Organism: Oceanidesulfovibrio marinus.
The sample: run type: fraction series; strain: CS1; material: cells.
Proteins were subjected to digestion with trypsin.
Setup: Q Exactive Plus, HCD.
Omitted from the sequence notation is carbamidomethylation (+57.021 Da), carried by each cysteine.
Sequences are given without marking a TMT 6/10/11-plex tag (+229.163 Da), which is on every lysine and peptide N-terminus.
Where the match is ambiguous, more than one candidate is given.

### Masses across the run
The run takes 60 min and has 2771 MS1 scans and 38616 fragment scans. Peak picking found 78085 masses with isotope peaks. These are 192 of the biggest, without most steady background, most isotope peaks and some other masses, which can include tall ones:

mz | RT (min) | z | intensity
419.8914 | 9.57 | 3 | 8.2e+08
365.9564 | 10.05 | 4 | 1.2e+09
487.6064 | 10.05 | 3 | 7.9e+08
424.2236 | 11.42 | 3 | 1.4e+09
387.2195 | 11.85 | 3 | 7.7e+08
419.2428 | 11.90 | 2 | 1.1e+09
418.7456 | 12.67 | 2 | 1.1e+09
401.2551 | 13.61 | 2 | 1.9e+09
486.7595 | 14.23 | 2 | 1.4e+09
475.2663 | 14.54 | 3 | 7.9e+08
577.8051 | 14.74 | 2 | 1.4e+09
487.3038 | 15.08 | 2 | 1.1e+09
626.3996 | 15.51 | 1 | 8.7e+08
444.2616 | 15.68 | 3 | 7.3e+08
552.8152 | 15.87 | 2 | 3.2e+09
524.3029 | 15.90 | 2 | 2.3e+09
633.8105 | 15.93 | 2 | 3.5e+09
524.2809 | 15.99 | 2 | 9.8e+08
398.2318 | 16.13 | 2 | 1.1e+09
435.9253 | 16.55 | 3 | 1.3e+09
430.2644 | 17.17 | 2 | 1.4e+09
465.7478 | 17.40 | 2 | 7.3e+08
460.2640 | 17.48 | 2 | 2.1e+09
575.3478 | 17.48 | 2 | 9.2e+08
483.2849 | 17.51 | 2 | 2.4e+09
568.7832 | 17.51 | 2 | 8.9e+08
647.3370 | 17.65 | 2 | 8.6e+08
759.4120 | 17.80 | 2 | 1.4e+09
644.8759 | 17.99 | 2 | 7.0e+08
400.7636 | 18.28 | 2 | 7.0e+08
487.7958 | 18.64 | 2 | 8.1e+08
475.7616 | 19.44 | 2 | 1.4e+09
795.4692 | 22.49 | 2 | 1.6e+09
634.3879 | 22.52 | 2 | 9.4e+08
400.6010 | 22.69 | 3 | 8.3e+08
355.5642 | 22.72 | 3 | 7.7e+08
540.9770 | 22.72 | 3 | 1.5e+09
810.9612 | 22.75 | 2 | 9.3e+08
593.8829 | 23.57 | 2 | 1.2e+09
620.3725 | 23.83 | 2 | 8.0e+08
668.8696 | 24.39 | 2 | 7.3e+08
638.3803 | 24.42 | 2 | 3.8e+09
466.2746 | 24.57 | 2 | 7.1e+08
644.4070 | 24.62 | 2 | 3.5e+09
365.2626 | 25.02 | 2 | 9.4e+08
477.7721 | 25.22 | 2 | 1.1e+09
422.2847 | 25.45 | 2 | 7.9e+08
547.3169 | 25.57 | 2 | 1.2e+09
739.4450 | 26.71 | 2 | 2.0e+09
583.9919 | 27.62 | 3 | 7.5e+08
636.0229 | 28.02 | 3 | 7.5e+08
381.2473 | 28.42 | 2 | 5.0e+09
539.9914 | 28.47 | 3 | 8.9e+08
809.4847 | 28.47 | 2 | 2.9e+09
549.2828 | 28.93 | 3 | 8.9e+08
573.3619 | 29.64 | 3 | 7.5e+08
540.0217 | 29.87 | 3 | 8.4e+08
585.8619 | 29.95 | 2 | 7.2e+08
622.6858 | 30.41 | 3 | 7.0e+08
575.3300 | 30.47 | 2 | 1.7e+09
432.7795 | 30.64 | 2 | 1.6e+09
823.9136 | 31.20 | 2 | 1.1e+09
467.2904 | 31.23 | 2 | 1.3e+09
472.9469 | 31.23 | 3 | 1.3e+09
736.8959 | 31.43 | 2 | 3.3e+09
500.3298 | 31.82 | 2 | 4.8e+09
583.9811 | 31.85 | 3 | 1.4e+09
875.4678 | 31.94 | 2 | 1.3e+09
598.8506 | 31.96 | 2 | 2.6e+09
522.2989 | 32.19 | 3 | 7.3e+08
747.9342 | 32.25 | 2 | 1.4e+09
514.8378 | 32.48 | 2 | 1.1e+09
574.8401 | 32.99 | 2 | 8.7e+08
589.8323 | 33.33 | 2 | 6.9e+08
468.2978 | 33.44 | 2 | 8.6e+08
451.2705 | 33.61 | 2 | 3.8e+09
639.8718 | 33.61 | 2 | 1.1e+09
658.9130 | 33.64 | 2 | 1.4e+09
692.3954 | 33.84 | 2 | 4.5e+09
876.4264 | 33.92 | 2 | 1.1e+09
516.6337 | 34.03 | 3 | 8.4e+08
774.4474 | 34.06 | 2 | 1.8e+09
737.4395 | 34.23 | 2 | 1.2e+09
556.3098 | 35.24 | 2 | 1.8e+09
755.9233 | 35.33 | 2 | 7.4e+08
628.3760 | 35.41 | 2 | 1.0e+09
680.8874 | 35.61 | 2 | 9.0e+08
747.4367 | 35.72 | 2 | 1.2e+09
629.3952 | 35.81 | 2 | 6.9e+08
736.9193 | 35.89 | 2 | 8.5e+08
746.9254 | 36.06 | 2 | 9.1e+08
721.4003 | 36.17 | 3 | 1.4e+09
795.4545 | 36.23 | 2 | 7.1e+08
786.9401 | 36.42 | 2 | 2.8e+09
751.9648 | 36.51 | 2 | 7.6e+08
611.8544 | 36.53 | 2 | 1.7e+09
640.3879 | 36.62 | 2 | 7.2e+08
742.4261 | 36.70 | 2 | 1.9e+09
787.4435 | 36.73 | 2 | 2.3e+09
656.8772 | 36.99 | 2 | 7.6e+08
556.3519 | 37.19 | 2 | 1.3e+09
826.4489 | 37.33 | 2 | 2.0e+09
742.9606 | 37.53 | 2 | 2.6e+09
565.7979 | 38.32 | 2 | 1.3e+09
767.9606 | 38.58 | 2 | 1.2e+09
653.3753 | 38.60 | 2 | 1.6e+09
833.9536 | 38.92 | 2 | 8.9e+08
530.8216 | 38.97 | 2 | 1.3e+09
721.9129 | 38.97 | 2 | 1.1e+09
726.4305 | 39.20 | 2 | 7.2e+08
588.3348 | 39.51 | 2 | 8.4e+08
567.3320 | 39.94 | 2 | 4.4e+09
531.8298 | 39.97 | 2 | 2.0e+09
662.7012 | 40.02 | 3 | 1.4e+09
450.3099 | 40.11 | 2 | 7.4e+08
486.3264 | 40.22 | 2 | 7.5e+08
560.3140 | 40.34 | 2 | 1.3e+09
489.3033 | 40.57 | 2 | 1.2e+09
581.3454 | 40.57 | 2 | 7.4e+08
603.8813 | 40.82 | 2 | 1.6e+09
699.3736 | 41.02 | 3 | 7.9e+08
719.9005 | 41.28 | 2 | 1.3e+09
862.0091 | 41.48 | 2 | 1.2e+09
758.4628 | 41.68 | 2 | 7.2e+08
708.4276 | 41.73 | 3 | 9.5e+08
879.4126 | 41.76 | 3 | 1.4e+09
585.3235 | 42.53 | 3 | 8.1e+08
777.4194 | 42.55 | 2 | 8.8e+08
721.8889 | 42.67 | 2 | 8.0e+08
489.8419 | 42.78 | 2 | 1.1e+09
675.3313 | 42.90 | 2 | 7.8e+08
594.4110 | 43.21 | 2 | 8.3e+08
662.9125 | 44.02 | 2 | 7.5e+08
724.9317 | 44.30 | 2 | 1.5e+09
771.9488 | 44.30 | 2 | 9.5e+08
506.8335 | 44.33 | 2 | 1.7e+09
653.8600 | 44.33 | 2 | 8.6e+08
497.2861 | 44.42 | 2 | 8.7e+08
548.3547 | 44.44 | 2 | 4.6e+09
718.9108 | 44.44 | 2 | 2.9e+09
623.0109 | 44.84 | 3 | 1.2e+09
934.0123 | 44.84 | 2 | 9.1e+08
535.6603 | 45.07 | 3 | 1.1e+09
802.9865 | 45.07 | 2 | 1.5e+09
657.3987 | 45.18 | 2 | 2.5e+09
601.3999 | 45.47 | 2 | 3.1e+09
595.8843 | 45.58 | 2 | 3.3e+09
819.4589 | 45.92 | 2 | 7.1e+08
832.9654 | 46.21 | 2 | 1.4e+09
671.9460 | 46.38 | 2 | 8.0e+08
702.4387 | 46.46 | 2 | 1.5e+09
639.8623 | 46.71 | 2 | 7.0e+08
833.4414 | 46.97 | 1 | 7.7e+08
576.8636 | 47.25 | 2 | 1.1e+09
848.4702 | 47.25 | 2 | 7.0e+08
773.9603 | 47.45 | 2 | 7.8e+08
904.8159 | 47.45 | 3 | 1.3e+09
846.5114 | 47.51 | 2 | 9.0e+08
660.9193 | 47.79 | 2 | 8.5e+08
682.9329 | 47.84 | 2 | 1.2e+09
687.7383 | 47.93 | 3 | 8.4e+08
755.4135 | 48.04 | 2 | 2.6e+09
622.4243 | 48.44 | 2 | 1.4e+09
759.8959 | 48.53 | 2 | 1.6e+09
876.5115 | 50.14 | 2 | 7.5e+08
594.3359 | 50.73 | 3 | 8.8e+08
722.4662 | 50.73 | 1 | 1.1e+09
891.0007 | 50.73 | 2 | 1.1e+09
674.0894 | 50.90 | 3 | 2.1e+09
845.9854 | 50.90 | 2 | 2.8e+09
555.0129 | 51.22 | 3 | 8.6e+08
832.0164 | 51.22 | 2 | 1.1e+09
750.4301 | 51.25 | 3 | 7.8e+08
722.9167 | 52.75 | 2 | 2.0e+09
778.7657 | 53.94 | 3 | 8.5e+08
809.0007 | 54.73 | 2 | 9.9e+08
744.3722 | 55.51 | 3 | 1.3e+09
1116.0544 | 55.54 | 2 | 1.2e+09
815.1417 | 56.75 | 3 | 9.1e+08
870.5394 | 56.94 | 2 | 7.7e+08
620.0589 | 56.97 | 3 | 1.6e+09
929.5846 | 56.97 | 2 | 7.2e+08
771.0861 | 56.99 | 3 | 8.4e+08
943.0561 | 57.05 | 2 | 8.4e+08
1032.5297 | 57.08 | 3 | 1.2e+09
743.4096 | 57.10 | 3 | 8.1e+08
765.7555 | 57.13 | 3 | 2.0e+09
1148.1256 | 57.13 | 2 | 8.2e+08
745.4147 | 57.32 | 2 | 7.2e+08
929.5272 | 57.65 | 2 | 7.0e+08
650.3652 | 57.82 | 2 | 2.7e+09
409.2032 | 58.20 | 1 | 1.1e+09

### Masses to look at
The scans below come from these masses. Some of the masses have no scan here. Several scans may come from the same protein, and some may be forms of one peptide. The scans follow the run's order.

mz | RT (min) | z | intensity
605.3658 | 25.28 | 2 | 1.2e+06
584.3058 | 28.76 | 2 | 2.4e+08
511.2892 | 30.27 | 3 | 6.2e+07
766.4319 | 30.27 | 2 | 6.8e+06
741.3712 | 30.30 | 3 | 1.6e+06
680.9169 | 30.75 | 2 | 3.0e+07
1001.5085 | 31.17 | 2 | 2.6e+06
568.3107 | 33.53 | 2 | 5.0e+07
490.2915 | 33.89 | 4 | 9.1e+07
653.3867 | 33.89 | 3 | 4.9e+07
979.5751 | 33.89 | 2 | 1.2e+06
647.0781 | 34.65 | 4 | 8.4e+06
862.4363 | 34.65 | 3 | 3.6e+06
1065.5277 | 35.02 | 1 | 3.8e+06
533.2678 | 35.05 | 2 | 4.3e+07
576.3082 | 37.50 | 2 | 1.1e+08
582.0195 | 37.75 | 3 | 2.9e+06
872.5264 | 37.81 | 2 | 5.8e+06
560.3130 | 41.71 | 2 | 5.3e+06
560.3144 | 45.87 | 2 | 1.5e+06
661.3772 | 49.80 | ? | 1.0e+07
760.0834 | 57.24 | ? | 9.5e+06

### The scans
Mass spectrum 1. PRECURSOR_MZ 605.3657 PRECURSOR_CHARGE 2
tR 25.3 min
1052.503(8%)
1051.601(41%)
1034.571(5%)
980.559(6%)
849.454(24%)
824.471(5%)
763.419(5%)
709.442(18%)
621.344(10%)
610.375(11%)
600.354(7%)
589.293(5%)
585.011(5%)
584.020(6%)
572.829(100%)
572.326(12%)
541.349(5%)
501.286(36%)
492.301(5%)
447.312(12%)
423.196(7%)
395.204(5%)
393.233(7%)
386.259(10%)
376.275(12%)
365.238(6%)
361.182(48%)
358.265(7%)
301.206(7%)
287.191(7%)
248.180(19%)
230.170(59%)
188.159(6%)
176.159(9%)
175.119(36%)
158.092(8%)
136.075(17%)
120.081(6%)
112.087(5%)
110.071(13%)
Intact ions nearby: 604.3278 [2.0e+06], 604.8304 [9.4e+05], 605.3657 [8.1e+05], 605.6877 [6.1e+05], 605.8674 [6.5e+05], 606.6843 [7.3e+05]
Top candidate: GVDVYKA
P(correct): 0.98
Protein: Iron-containing alcohol dehydrogenase (DQK91_21595, A0A6P1Z9T4)
Peak assignments: 136.075 is immonium Y; 230.170 is cleaved tag; 287.191 is b1+; 358.265 is a2+; 386.259 is b2+; 447.312 is y2+; 501.286 is b3+; 600.354 is b4+; 610.375 is y3+; 709.442 is y4+; 763.419 is b5+; 824.471 is y5+

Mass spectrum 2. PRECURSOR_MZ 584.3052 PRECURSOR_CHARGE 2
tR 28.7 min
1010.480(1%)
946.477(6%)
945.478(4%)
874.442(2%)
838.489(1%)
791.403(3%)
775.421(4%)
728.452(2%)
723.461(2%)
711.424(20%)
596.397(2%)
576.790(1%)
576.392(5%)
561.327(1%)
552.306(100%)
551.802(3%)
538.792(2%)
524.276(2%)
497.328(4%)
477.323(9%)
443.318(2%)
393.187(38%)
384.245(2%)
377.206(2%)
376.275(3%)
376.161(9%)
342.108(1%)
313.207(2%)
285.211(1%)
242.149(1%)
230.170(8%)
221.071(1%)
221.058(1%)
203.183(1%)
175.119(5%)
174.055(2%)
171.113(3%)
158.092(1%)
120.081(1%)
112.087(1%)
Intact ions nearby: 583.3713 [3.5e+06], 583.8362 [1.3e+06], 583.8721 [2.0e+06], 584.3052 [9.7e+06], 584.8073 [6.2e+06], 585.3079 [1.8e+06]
Top candidate: M(ox)AIVDW(diox)R
P(correct): 0.90
Protein: Iron-containing alcohol dehydrogenase (DQK91_21595, A0A6P1Z9T4)
Peak assignments: 112.087 is immonium R-NH3; 158.092 is y1-NH3+; 175.119 is y1+; 230.170 is cleaved tag; 376.161 is y2-NH3+; 377.206 is b1+; 384.245 is b2-CH4SO+; 393.187 is y2+; 497.328 is b3-CH4SO+; 552.306 is precursor-CH4SO++; 561.327 is b3+; 596.397 is b4-CH4SO+; 711.424 is b5-CH4SO+; 775.421 is b5+; 791.403 is y6+

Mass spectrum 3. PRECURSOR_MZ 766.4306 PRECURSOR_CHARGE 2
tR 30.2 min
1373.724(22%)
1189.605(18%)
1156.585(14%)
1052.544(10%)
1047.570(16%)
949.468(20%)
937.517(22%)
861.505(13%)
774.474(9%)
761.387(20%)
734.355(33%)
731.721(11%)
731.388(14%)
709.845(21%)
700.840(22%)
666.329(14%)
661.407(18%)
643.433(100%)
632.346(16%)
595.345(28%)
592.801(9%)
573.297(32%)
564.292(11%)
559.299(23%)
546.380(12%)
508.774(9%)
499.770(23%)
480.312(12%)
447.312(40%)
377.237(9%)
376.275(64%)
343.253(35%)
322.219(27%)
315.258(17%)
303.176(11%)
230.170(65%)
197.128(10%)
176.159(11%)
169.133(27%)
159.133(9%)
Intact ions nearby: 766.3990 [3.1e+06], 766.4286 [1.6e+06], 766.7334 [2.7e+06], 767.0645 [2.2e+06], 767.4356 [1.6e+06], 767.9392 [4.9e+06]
Top candidate: IHDFEGIDK
P(correct): 0.99
Protein: Iron-containing alcohol dehydrogenase (DQK91_21595, A0A6P1Z9T4)
Peak assignments: 230.170 is cleaved tag; 315.258 is a1+; 343.253 is b1+; 376.275 is y1+; 480.312 is b2+; 595.345 is b3+; 661.407 is y4+; 937.517 is y6+; 1052.544 is y7+; 1156.585 is b8+; 1189.605 is y8+

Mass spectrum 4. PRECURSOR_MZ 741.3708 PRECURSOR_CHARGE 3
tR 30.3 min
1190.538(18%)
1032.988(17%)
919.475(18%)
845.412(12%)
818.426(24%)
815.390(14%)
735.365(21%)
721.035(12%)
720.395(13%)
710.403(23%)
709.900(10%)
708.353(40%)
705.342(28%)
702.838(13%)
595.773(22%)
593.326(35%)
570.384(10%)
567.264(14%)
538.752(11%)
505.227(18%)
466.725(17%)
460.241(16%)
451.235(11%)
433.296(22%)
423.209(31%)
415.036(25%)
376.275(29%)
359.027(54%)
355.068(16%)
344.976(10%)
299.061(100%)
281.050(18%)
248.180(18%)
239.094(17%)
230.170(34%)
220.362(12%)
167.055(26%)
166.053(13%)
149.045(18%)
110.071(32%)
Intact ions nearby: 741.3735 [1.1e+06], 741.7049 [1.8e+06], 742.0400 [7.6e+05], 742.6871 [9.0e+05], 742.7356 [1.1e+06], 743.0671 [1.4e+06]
Top candidate: CDSLITLGGGSSHDCGK
P(correct): 0.99
Protein: Iron-containing alcohol dehydrogenase (DQK91_21595, A0A6P1Z9T4)
Peak assignments: 110.071 is immonium H; 230.170 is cleaved tag; 376.275 is y1+; 423.209 is y5++; 433.296 is y2+; 466.725 is y6++; 505.227 is b2+; 538.752 is y8++; 567.264 is y9++; 593.326 is y3+; 595.773 is y10++; 702.838 is y12++; 705.342 is b4+; 708.353 is y4+; 735.365 is precursor-H2O+++; 815.390 is b14++; 818.426 is b5+; 845.412 is y5+; 919.475 is b6+; 1190.538 is y10+

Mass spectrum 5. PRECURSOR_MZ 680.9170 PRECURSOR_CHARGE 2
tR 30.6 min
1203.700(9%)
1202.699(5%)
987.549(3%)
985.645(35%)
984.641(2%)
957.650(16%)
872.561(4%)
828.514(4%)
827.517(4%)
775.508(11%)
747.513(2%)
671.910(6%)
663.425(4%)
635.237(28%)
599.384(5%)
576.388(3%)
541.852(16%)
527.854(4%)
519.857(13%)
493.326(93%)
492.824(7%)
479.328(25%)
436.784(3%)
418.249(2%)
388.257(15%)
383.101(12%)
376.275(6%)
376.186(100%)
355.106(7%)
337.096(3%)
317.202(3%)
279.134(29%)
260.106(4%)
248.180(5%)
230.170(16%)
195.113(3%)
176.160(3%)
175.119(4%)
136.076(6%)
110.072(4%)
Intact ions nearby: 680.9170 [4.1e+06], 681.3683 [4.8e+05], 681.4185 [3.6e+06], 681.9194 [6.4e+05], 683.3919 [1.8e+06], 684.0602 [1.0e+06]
Top candidate: STKPLPPY
P(correct): 0.99
Protein: Iron-containing alcohol dehydrogenase (DQK91_21595, A0A6P1Z9T4)
Peak assignments: 136.076 is immonium Y; 195.113 is int PP; 230.170 is cleaved tag; 279.134 is y2+; 317.202 is b1+; 376.186 is y3+; 418.249 is b2+; 436.784 is b4++; 493.326 is b5++; 541.852 is b6++; 671.910 is precursor-H2O++; 747.513 is a3+; 775.508 is b3+; 872.561 is b4+; 957.650 is a5+; 985.645 is b5+

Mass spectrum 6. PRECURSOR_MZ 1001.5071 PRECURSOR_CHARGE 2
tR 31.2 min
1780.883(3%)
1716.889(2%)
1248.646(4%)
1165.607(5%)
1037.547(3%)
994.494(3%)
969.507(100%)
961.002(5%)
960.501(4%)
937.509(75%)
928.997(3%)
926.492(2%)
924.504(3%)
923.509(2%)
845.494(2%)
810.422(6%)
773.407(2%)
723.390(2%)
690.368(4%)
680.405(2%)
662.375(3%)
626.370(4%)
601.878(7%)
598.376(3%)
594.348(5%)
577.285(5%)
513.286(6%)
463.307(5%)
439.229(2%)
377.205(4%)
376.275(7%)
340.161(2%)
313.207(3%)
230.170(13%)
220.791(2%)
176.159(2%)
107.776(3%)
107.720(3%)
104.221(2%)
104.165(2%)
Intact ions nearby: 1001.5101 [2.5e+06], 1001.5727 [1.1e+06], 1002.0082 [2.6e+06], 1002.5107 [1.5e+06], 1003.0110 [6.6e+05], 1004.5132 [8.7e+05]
Top candidate: M(ox)AEIM(ox)GANISEMSK
P(correct): 0.99
Protein: Iron-containing alcohol dehydrogenase (DQK91_21595, A0A6P1Z9T4)
Peak assignments: 230.170 is cleaved tag; 376.275 is y1+; 377.205 is b1+; 463.307 is y2+; 513.286 is b3-CH4SO+; 577.285 is b3+; 594.348 is y3+; 626.370 is b4-CH4SO+; 662.375 is a4+; 690.368 is b4+; 723.390 is y4+; 773.407 is b5-CH4SO+; 810.422 is y5+; 923.509 is y6+; 969.507 is precursor-CH4SO++; 1037.547 is y7+; 1165.607 is y9+; 1248.646 is y10-CH4SO+

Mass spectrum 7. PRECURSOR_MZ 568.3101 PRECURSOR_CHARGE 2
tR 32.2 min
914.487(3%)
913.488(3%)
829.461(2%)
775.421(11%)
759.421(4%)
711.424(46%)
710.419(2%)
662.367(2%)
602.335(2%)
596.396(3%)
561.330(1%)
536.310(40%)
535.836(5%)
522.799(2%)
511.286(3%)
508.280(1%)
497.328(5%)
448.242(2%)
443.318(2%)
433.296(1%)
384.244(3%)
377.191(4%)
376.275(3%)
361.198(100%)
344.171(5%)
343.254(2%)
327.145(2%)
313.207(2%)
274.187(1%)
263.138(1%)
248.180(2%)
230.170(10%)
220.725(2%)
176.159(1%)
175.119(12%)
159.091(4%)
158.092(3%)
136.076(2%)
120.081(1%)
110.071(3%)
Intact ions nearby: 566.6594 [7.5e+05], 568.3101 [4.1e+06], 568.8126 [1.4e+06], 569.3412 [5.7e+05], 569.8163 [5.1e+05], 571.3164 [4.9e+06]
Relative to scan 2, this peptide measures about 31.99 Da lighter. Recurring here: that scan's b3+, b5+ and y1+. Moved by the same mass: scan 2's y2+ to 361.198, y6+ to 759.421.
Top candidate: M(ox)AIVDWR
P(correct): 0.99
Protein: Iron-containing alcohol dehydrogenase (DQK91_21595, A0A6P1Z9T4)
Peak assignments: 158.092 is y1-NH3+; 159.091 is immonium W; 175.119 is y1+; 230.170 is cleaved tag; 344.171 is y2-NH3+; 361.198 is y2+; 384.244 is b2-CH4SO+; 448.242 is b2+; 497.328 is b3-CH4SO+; 536.310 is precursor-CH4SO++; 561.330 is b3+; 596.396 is b4-CH4SO+; 711.424 is b5-CH4SO+; 759.421 is y6+; 775.421 is b5+

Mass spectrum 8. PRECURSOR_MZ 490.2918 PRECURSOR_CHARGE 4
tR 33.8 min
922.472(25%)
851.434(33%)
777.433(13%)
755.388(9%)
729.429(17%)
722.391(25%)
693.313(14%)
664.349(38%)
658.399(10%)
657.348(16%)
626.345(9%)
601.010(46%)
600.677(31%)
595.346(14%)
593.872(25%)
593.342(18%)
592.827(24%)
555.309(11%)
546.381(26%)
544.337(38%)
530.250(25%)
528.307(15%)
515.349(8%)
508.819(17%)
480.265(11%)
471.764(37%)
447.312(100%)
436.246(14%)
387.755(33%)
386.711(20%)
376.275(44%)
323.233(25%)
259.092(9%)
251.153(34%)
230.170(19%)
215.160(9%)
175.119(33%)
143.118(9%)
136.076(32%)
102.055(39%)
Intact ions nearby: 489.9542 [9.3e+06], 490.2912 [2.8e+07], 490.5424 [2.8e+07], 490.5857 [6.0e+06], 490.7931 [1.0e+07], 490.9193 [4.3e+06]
Top candidate: RDAAEVALEEIKR
P(correct): 0.99
Protein: Iron-containing alcohol dehydrogenase (DQK91_21595, A0A6P1Z9T4)
Peak assignments: 102.055 is immonium E; 175.119 is y1+; 230.170 is cleaved tag; 251.153 is b2++; 259.092 is int EE; 323.233 is y3++; 386.711 is b5++; 387.755 is y4++; 436.246 is b6++; 471.764 is b7++; 508.819 is y6++; 515.349 is y2-NH3+; 528.307 is b8++; 544.337 is y7++; 555.309 is b3-NH3+; 592.827 is b9++; 593.872 is y8++; 595.346 is b12+++; 626.345 is b4-NH3+; 657.348 is b10++; 658.399 is y9++; 729.429 is y11++; 755.388 is b5-NH3+
Likely co-fragmented peptide: YSIEEAVAK (3+, m/z 489.95): 376.275 is y1+; 447.312 is y2+; 480.265 is b2+; 546.381 is y3+; 722.391 is b4+; 851.434 is b5+; 922.472 is b6+

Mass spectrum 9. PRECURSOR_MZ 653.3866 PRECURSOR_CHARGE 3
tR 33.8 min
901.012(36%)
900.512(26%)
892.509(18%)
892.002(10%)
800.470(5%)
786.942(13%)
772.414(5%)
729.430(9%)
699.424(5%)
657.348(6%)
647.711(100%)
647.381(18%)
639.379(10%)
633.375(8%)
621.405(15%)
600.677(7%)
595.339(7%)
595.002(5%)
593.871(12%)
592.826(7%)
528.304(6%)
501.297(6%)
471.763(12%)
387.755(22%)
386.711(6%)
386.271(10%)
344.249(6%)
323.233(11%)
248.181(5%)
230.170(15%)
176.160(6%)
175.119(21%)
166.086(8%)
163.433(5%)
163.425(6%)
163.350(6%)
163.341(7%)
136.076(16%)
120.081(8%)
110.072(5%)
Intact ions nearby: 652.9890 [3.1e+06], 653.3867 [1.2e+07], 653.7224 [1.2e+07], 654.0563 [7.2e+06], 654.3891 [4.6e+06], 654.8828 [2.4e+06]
The same neutral mass as scan 8, at another charge and at about the same time. Shared peaks include scan 8's b8++, b9++, b10++, y1+, y3++, y4++, y8++ and y11++.
Top candidate: RDAAEVALEEIKR
P(correct): 0.99
Protein: Iron-containing alcohol dehydrogenase (DQK91_21595, A0A6P1Z9T4)
Peak assignments: 175.119 is y1+; 230.170 is cleaved tag; 323.233 is y3++; 386.271 is b1+; 386.711 is b5++; 387.755 is y4++; 471.763 is b7++; 501.297 is b2+; 528.304 is b8++; 592.826 is b9++; 593.871 is y8++; 647.381 is precursor-H2O+++; 647.711 is precursor-NH3+++; 657.348 is b10++; 729.430 is y11++; 772.414 is b5+; 786.942 is y12++

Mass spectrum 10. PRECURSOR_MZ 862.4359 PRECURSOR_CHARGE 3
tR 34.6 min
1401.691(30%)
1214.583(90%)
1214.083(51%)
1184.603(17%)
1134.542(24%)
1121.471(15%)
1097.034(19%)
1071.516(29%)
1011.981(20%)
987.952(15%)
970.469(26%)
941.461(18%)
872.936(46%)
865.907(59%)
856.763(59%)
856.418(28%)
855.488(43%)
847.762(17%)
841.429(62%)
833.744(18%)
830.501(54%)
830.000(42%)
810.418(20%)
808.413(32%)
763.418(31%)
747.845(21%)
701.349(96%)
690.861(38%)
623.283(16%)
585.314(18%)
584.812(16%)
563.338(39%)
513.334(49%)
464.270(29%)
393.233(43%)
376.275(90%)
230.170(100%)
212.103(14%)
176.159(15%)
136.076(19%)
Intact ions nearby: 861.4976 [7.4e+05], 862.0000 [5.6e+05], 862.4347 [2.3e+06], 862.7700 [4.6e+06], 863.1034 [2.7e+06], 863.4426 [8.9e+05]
Top candidate: YAVYDETIPNPTDENVHK with a sodium ion in place of a proton (+21.982 Da) (unlocalised)
P(correct): 0.90
Protein: Iron-containing alcohol dehydrogenase (DQK91_21595, A0A6P1Z9T4)
Peak assignments: 136.076 is immonium Y; 212.103 is int PN; 230.170 is cleaved tag; 376.275 is y1+; 393.233 is b1+; 464.270 is b2+; 513.334 is y2+; 563.338 is b3+; 701.349 is y10++; 808.413 is y12++; 841.429 is b5+; 855.488 is y5+; 856.763 is precursor-NH3+++; 872.936 is y13++; 970.469 is b6+; 1011.981 is y15++; 1071.516 is b7+; 1097.034 is y17++; 1184.603 is b8+; 1401.691 is y10+

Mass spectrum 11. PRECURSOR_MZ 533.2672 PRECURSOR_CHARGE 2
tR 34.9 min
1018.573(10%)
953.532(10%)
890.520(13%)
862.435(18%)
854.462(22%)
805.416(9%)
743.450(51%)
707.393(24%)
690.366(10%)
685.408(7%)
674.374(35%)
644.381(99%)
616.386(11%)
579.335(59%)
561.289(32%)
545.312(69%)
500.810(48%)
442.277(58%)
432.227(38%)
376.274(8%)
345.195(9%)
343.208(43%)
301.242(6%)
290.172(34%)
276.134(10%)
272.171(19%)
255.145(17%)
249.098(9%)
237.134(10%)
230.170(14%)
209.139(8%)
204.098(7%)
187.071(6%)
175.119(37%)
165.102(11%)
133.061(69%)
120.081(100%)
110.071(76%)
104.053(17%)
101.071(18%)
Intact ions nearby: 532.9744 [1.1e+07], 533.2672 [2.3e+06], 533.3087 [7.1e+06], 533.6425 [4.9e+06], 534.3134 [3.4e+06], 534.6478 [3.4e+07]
Top candidate: MAEIMGAN
P(correct): 0.99
Protein: Iron-containing alcohol dehydrogenase (DQK91_21595, A0A6P1Z9T4)
Peak assignments: 104.053 is immonium M; 133.061 is y1+; 187.071 is y2-NH3+; 204.098 is y2+; 230.170 is cleaved tag; 561.289 is b3+; 674.374 is b4+; 805.416 is b5+; 862.435 is b6+

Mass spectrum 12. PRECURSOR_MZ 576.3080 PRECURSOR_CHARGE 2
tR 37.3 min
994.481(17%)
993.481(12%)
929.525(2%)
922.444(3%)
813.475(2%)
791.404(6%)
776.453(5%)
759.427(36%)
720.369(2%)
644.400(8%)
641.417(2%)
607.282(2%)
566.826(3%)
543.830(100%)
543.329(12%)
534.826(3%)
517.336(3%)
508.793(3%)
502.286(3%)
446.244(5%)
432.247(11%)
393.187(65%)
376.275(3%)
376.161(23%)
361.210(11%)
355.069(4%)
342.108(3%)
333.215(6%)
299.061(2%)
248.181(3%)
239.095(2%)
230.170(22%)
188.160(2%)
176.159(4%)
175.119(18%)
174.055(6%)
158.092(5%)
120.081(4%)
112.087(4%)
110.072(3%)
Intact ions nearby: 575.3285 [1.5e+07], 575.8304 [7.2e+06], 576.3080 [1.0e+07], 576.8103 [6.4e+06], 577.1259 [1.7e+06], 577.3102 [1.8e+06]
Against scan 2, this peptide measures about 15.99 Da lighter. Shared peaks include that scan's y1+, y2+ and y6+. Moved by the same mass: scan 2's b1+ to 361.210, b5+ to 759.427.
Top candidate: MAIVDW(diox)R
P(correct): 0.90
Protein: Iron-containing alcohol dehydrogenase (DQK91_21595, A0A6P1Z9T4)
Peak assignments: 112.087 is immonium R-NH3; 158.092 is y1-NH3+; 175.119 is y1+; 230.170 is cleaved tag; 333.215 is a1+; 361.210 is b1+; 376.161 is y2-NH3+; 393.187 is y2+; 432.247 is b2+; 517.336 is a3+; 607.282 is y4+; 644.400 is b4+; 720.369 is y5+; 759.427 is b5+; 791.404 is y6+

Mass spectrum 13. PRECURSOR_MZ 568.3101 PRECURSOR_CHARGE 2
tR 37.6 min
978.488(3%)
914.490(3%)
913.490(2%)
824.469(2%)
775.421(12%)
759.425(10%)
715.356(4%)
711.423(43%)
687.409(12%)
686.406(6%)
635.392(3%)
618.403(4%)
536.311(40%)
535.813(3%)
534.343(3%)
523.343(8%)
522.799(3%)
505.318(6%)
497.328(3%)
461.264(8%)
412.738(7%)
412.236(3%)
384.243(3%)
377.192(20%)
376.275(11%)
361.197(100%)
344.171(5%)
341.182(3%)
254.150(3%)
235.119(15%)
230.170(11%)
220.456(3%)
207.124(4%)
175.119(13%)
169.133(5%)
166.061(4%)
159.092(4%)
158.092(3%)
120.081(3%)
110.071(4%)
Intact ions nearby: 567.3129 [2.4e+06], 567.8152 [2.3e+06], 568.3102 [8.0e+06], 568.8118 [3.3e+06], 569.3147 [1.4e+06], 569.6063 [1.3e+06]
The same precursor as scan 7, but 5 min later. Recurring here: that scan's b5+, y1+, y2+ and y6+.
Top candidate: M(ox)AIVDWR
P(correct): 0.95
Protein: Iron-containing alcohol dehydrogenase (DQK91_21595, A0A6P1Z9T4)
Peak assignments: 158.092 is y1-NH3+; 159.092 is immonium W; 175.119 is y1+; 230.170 is cleaved tag; 344.171 is y2-NH3+; 361.197 is y2+; 384.243 is b2-CH4SO+; 497.328 is b3-CH4SO+; 536.311 is precursor-CH4SO++; 711.423 is b5-CH4SO+; 759.425 is y6+; 775.421 is b5+

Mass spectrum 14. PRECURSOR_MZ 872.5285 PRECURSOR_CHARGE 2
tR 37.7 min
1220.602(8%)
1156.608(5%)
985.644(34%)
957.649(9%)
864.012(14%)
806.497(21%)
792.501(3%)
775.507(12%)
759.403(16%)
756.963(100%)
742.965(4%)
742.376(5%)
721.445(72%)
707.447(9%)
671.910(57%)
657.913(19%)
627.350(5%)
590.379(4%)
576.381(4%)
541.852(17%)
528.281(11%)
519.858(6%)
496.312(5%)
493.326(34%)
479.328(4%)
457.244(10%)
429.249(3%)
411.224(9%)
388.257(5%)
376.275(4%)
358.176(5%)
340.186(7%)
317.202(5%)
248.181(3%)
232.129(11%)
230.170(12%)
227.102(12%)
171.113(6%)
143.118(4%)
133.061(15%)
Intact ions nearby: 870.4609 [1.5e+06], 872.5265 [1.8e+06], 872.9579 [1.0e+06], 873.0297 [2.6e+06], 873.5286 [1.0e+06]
Relative to scan 5, the neutral mass is about 383.22 Da heavier. Recurring here: scan 5's b1+, b3+, b5+ and b6++. Moved by the same mass: that scan's y3+ to 759.403 (y7+ here).
Top candidate: STKPLPPYVAVN
P(correct): 0.99
Protein: Iron-containing alcohol dehydrogenase (DQK91_21595, A0A6P1Z9T4)
Peak assignments: 133.061 is y1+; 143.118 is int VA-CO; 171.113 is int VA; 230.170 is cleaved tag; 232.129 is y2+; 317.202 is b1+; 358.176 is int PPY; 457.244 is int PPYV; 528.281 is int PPYVA; 541.852 is b6++; 590.379 is b7++; 627.350 is int PPYVAV; 671.910 is b8++; 721.445 is b9++; 742.376 is y7-NH3+; 756.963 is b10++; 759.403 is y7+; 775.507 is b3+; 806.497 is b11++; 864.012 is precursor-NH3++; 957.649 is a5+; 985.644 is b5+

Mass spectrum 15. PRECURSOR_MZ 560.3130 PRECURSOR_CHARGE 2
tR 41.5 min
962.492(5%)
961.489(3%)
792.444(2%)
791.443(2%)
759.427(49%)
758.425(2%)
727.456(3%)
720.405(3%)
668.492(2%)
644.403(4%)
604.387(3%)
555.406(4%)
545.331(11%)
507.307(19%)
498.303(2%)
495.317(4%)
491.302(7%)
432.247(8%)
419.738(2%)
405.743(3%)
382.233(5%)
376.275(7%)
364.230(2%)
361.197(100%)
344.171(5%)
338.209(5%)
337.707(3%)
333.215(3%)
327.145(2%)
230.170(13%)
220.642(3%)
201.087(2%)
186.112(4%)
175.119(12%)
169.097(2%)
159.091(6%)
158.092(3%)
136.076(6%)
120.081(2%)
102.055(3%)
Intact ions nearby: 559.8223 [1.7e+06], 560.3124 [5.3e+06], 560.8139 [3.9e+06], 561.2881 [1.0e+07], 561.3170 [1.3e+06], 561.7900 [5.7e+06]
Compared with scan 7, this peptide measures about 15.99 Da lighter. The peaks in common include scan 7's y1+ and y2+. Moved by the same mass: scan 7's b2+ to 432.247, b3+ to 545.331, b5+ to 759.427.
Top candidate: MAIVDWR
P(correct): 0.90
Protein: Iron-containing alcohol dehydrogenase (DQK91_21595, A0A6P1Z9T4)
Peak assignments: 158.092 is y1-NH3+; 159.091 is immonium W; 175.119 is y1+; 230.170 is cleaved tag; 333.215 is a1+; 344.171 is y2-NH3+; 361.197 is y2+; 432.247 is b2+; 545.331 is b3+; 644.403 is b4+; 759.427 is b5+

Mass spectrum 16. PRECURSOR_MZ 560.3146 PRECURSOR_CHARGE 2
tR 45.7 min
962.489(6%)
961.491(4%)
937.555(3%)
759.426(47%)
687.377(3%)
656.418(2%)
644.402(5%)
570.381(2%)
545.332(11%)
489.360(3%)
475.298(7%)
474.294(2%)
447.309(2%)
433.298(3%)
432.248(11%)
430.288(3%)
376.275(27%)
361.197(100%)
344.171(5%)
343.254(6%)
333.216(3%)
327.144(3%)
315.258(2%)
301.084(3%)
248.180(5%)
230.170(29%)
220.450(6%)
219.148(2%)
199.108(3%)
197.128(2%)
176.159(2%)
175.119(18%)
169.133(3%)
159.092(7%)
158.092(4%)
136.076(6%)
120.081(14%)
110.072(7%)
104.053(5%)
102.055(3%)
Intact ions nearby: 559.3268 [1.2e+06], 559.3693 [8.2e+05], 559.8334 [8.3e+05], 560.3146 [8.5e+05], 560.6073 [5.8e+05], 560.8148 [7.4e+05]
Same precursor as scan 15, but 4 min later. The peaks in common include scan 15's b2+, b3+, b4+, b5+, y1+ and y2+.
Top candidate: MAIVDWR
P(correct): 0.95
Protein: Iron-containing alcohol dehydrogenase (DQK91_21595, A0A6P1Z9T4)
Peak assignments: 104.053 is immonium M; 158.092 is y1-NH3+; 159.092 is immonium W; 175.119 is y1+; 230.170 is cleaved tag; 333.216 is a1+; 344.171 is y2-NH3+; 361.197 is y2+; 432.248 is b2+; 545.332 is b3+; 644.402 is b4+; 759.426 is b5+

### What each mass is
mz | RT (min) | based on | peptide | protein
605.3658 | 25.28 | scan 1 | GVDVYKA | Iron-containing alcohol dehydrogenase (A0A6P1Z9T4)
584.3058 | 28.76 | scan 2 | M(ox)AIVDW(diox)R | Iron-containing alcohol dehydrogenase (A0A6P1Z9T4)
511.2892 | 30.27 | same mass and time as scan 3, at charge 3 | IHDFEGIDK | Iron-containing alcohol dehydrogenase (A0A6P1Z9T4)
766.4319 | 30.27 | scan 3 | IHDFEGIDK | Iron-containing alcohol dehydrogenase (A0A6P1Z9T4)
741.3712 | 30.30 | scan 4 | CDSLITLGGGSSHDCGK | Iron-containing alcohol dehydrogenase (A0A6P1Z9T4)
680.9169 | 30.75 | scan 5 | STKPLPPY | Iron-containing alcohol dehydrogenase (A0A6P1Z9T4)
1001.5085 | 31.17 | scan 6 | M(ox)AEIM(ox)GANISEMSK | Iron-containing alcohol dehydrogenase (A0A6P1Z9T4)
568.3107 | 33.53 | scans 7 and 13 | M(ox)AIVDWR | Iron-containing alcohol dehydrogenase (A0A6P1Z9T4)
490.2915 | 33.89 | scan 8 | RDAAEVALEEIKR | Iron-containing alcohol dehydrogenase (A0A6P1Z9T4)
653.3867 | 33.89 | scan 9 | RDAAEVALEEIKR | Iron-containing alcohol dehydrogenase (A0A6P1Z9T4)
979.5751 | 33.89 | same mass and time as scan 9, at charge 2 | RDAAEVALEEIKR | Iron-containing alcohol dehydrogenase (A0A6P1Z9T4)
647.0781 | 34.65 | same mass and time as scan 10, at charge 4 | YAVYDETIPNPTDENVHK plus a sodium ion in place of a proton (+21.982 Da), site not determined | Iron-containing alcohol dehydrogenase (A0A6P1Z9T4)
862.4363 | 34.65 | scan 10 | YAVYDETIPNPTDENVHK plus a sodium ion in place of a proton (+21.982 Da), site not determined | Iron-containing alcohol dehydrogenase (A0A6P1Z9T4)
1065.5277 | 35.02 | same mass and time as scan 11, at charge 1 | MAEIMGAN | Iron-containing alcohol dehydrogenase (A0A6P1Z9T4)
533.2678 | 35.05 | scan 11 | MAEIMGAN | Iron-containing alcohol dehydrogenase (A0A6P1Z9T4)
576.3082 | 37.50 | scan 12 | MAIVDW(diox)R | Iron-containing alcohol dehydrogenase (A0A6P1Z9T4)
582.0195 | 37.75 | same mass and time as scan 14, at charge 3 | STKPLPPYVAVN | Iron-containing alcohol dehydrogenase (A0A6P1Z9T4)
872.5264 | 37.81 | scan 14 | STKPLPPYVAVN | Iron-containing alcohol dehydrogenase (A0A6P1Z9T4)
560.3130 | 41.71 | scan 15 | MAIVDWR | Iron-containing alcohol dehydrogenase (A0A6P1Z9T4)
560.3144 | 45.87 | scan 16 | MAIVDWR | Iron-containing alcohol dehydrogenase (A0A6P1Z9T4)
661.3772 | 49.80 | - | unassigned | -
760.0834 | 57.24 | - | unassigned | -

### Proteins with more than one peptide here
- Scans 1, 2, 3, 4, 5, 6, 7, 8, 9, 10, 11, 12, 13, 14, 15 and 16: 10 peptides of Iron-containing alcohol dehydrogenase (DQK91_21595, A0A6P1Z9T4). These scans cover residues 66-90, 93-109, 121-141, 165-171 and 307-333 of its 393 residues.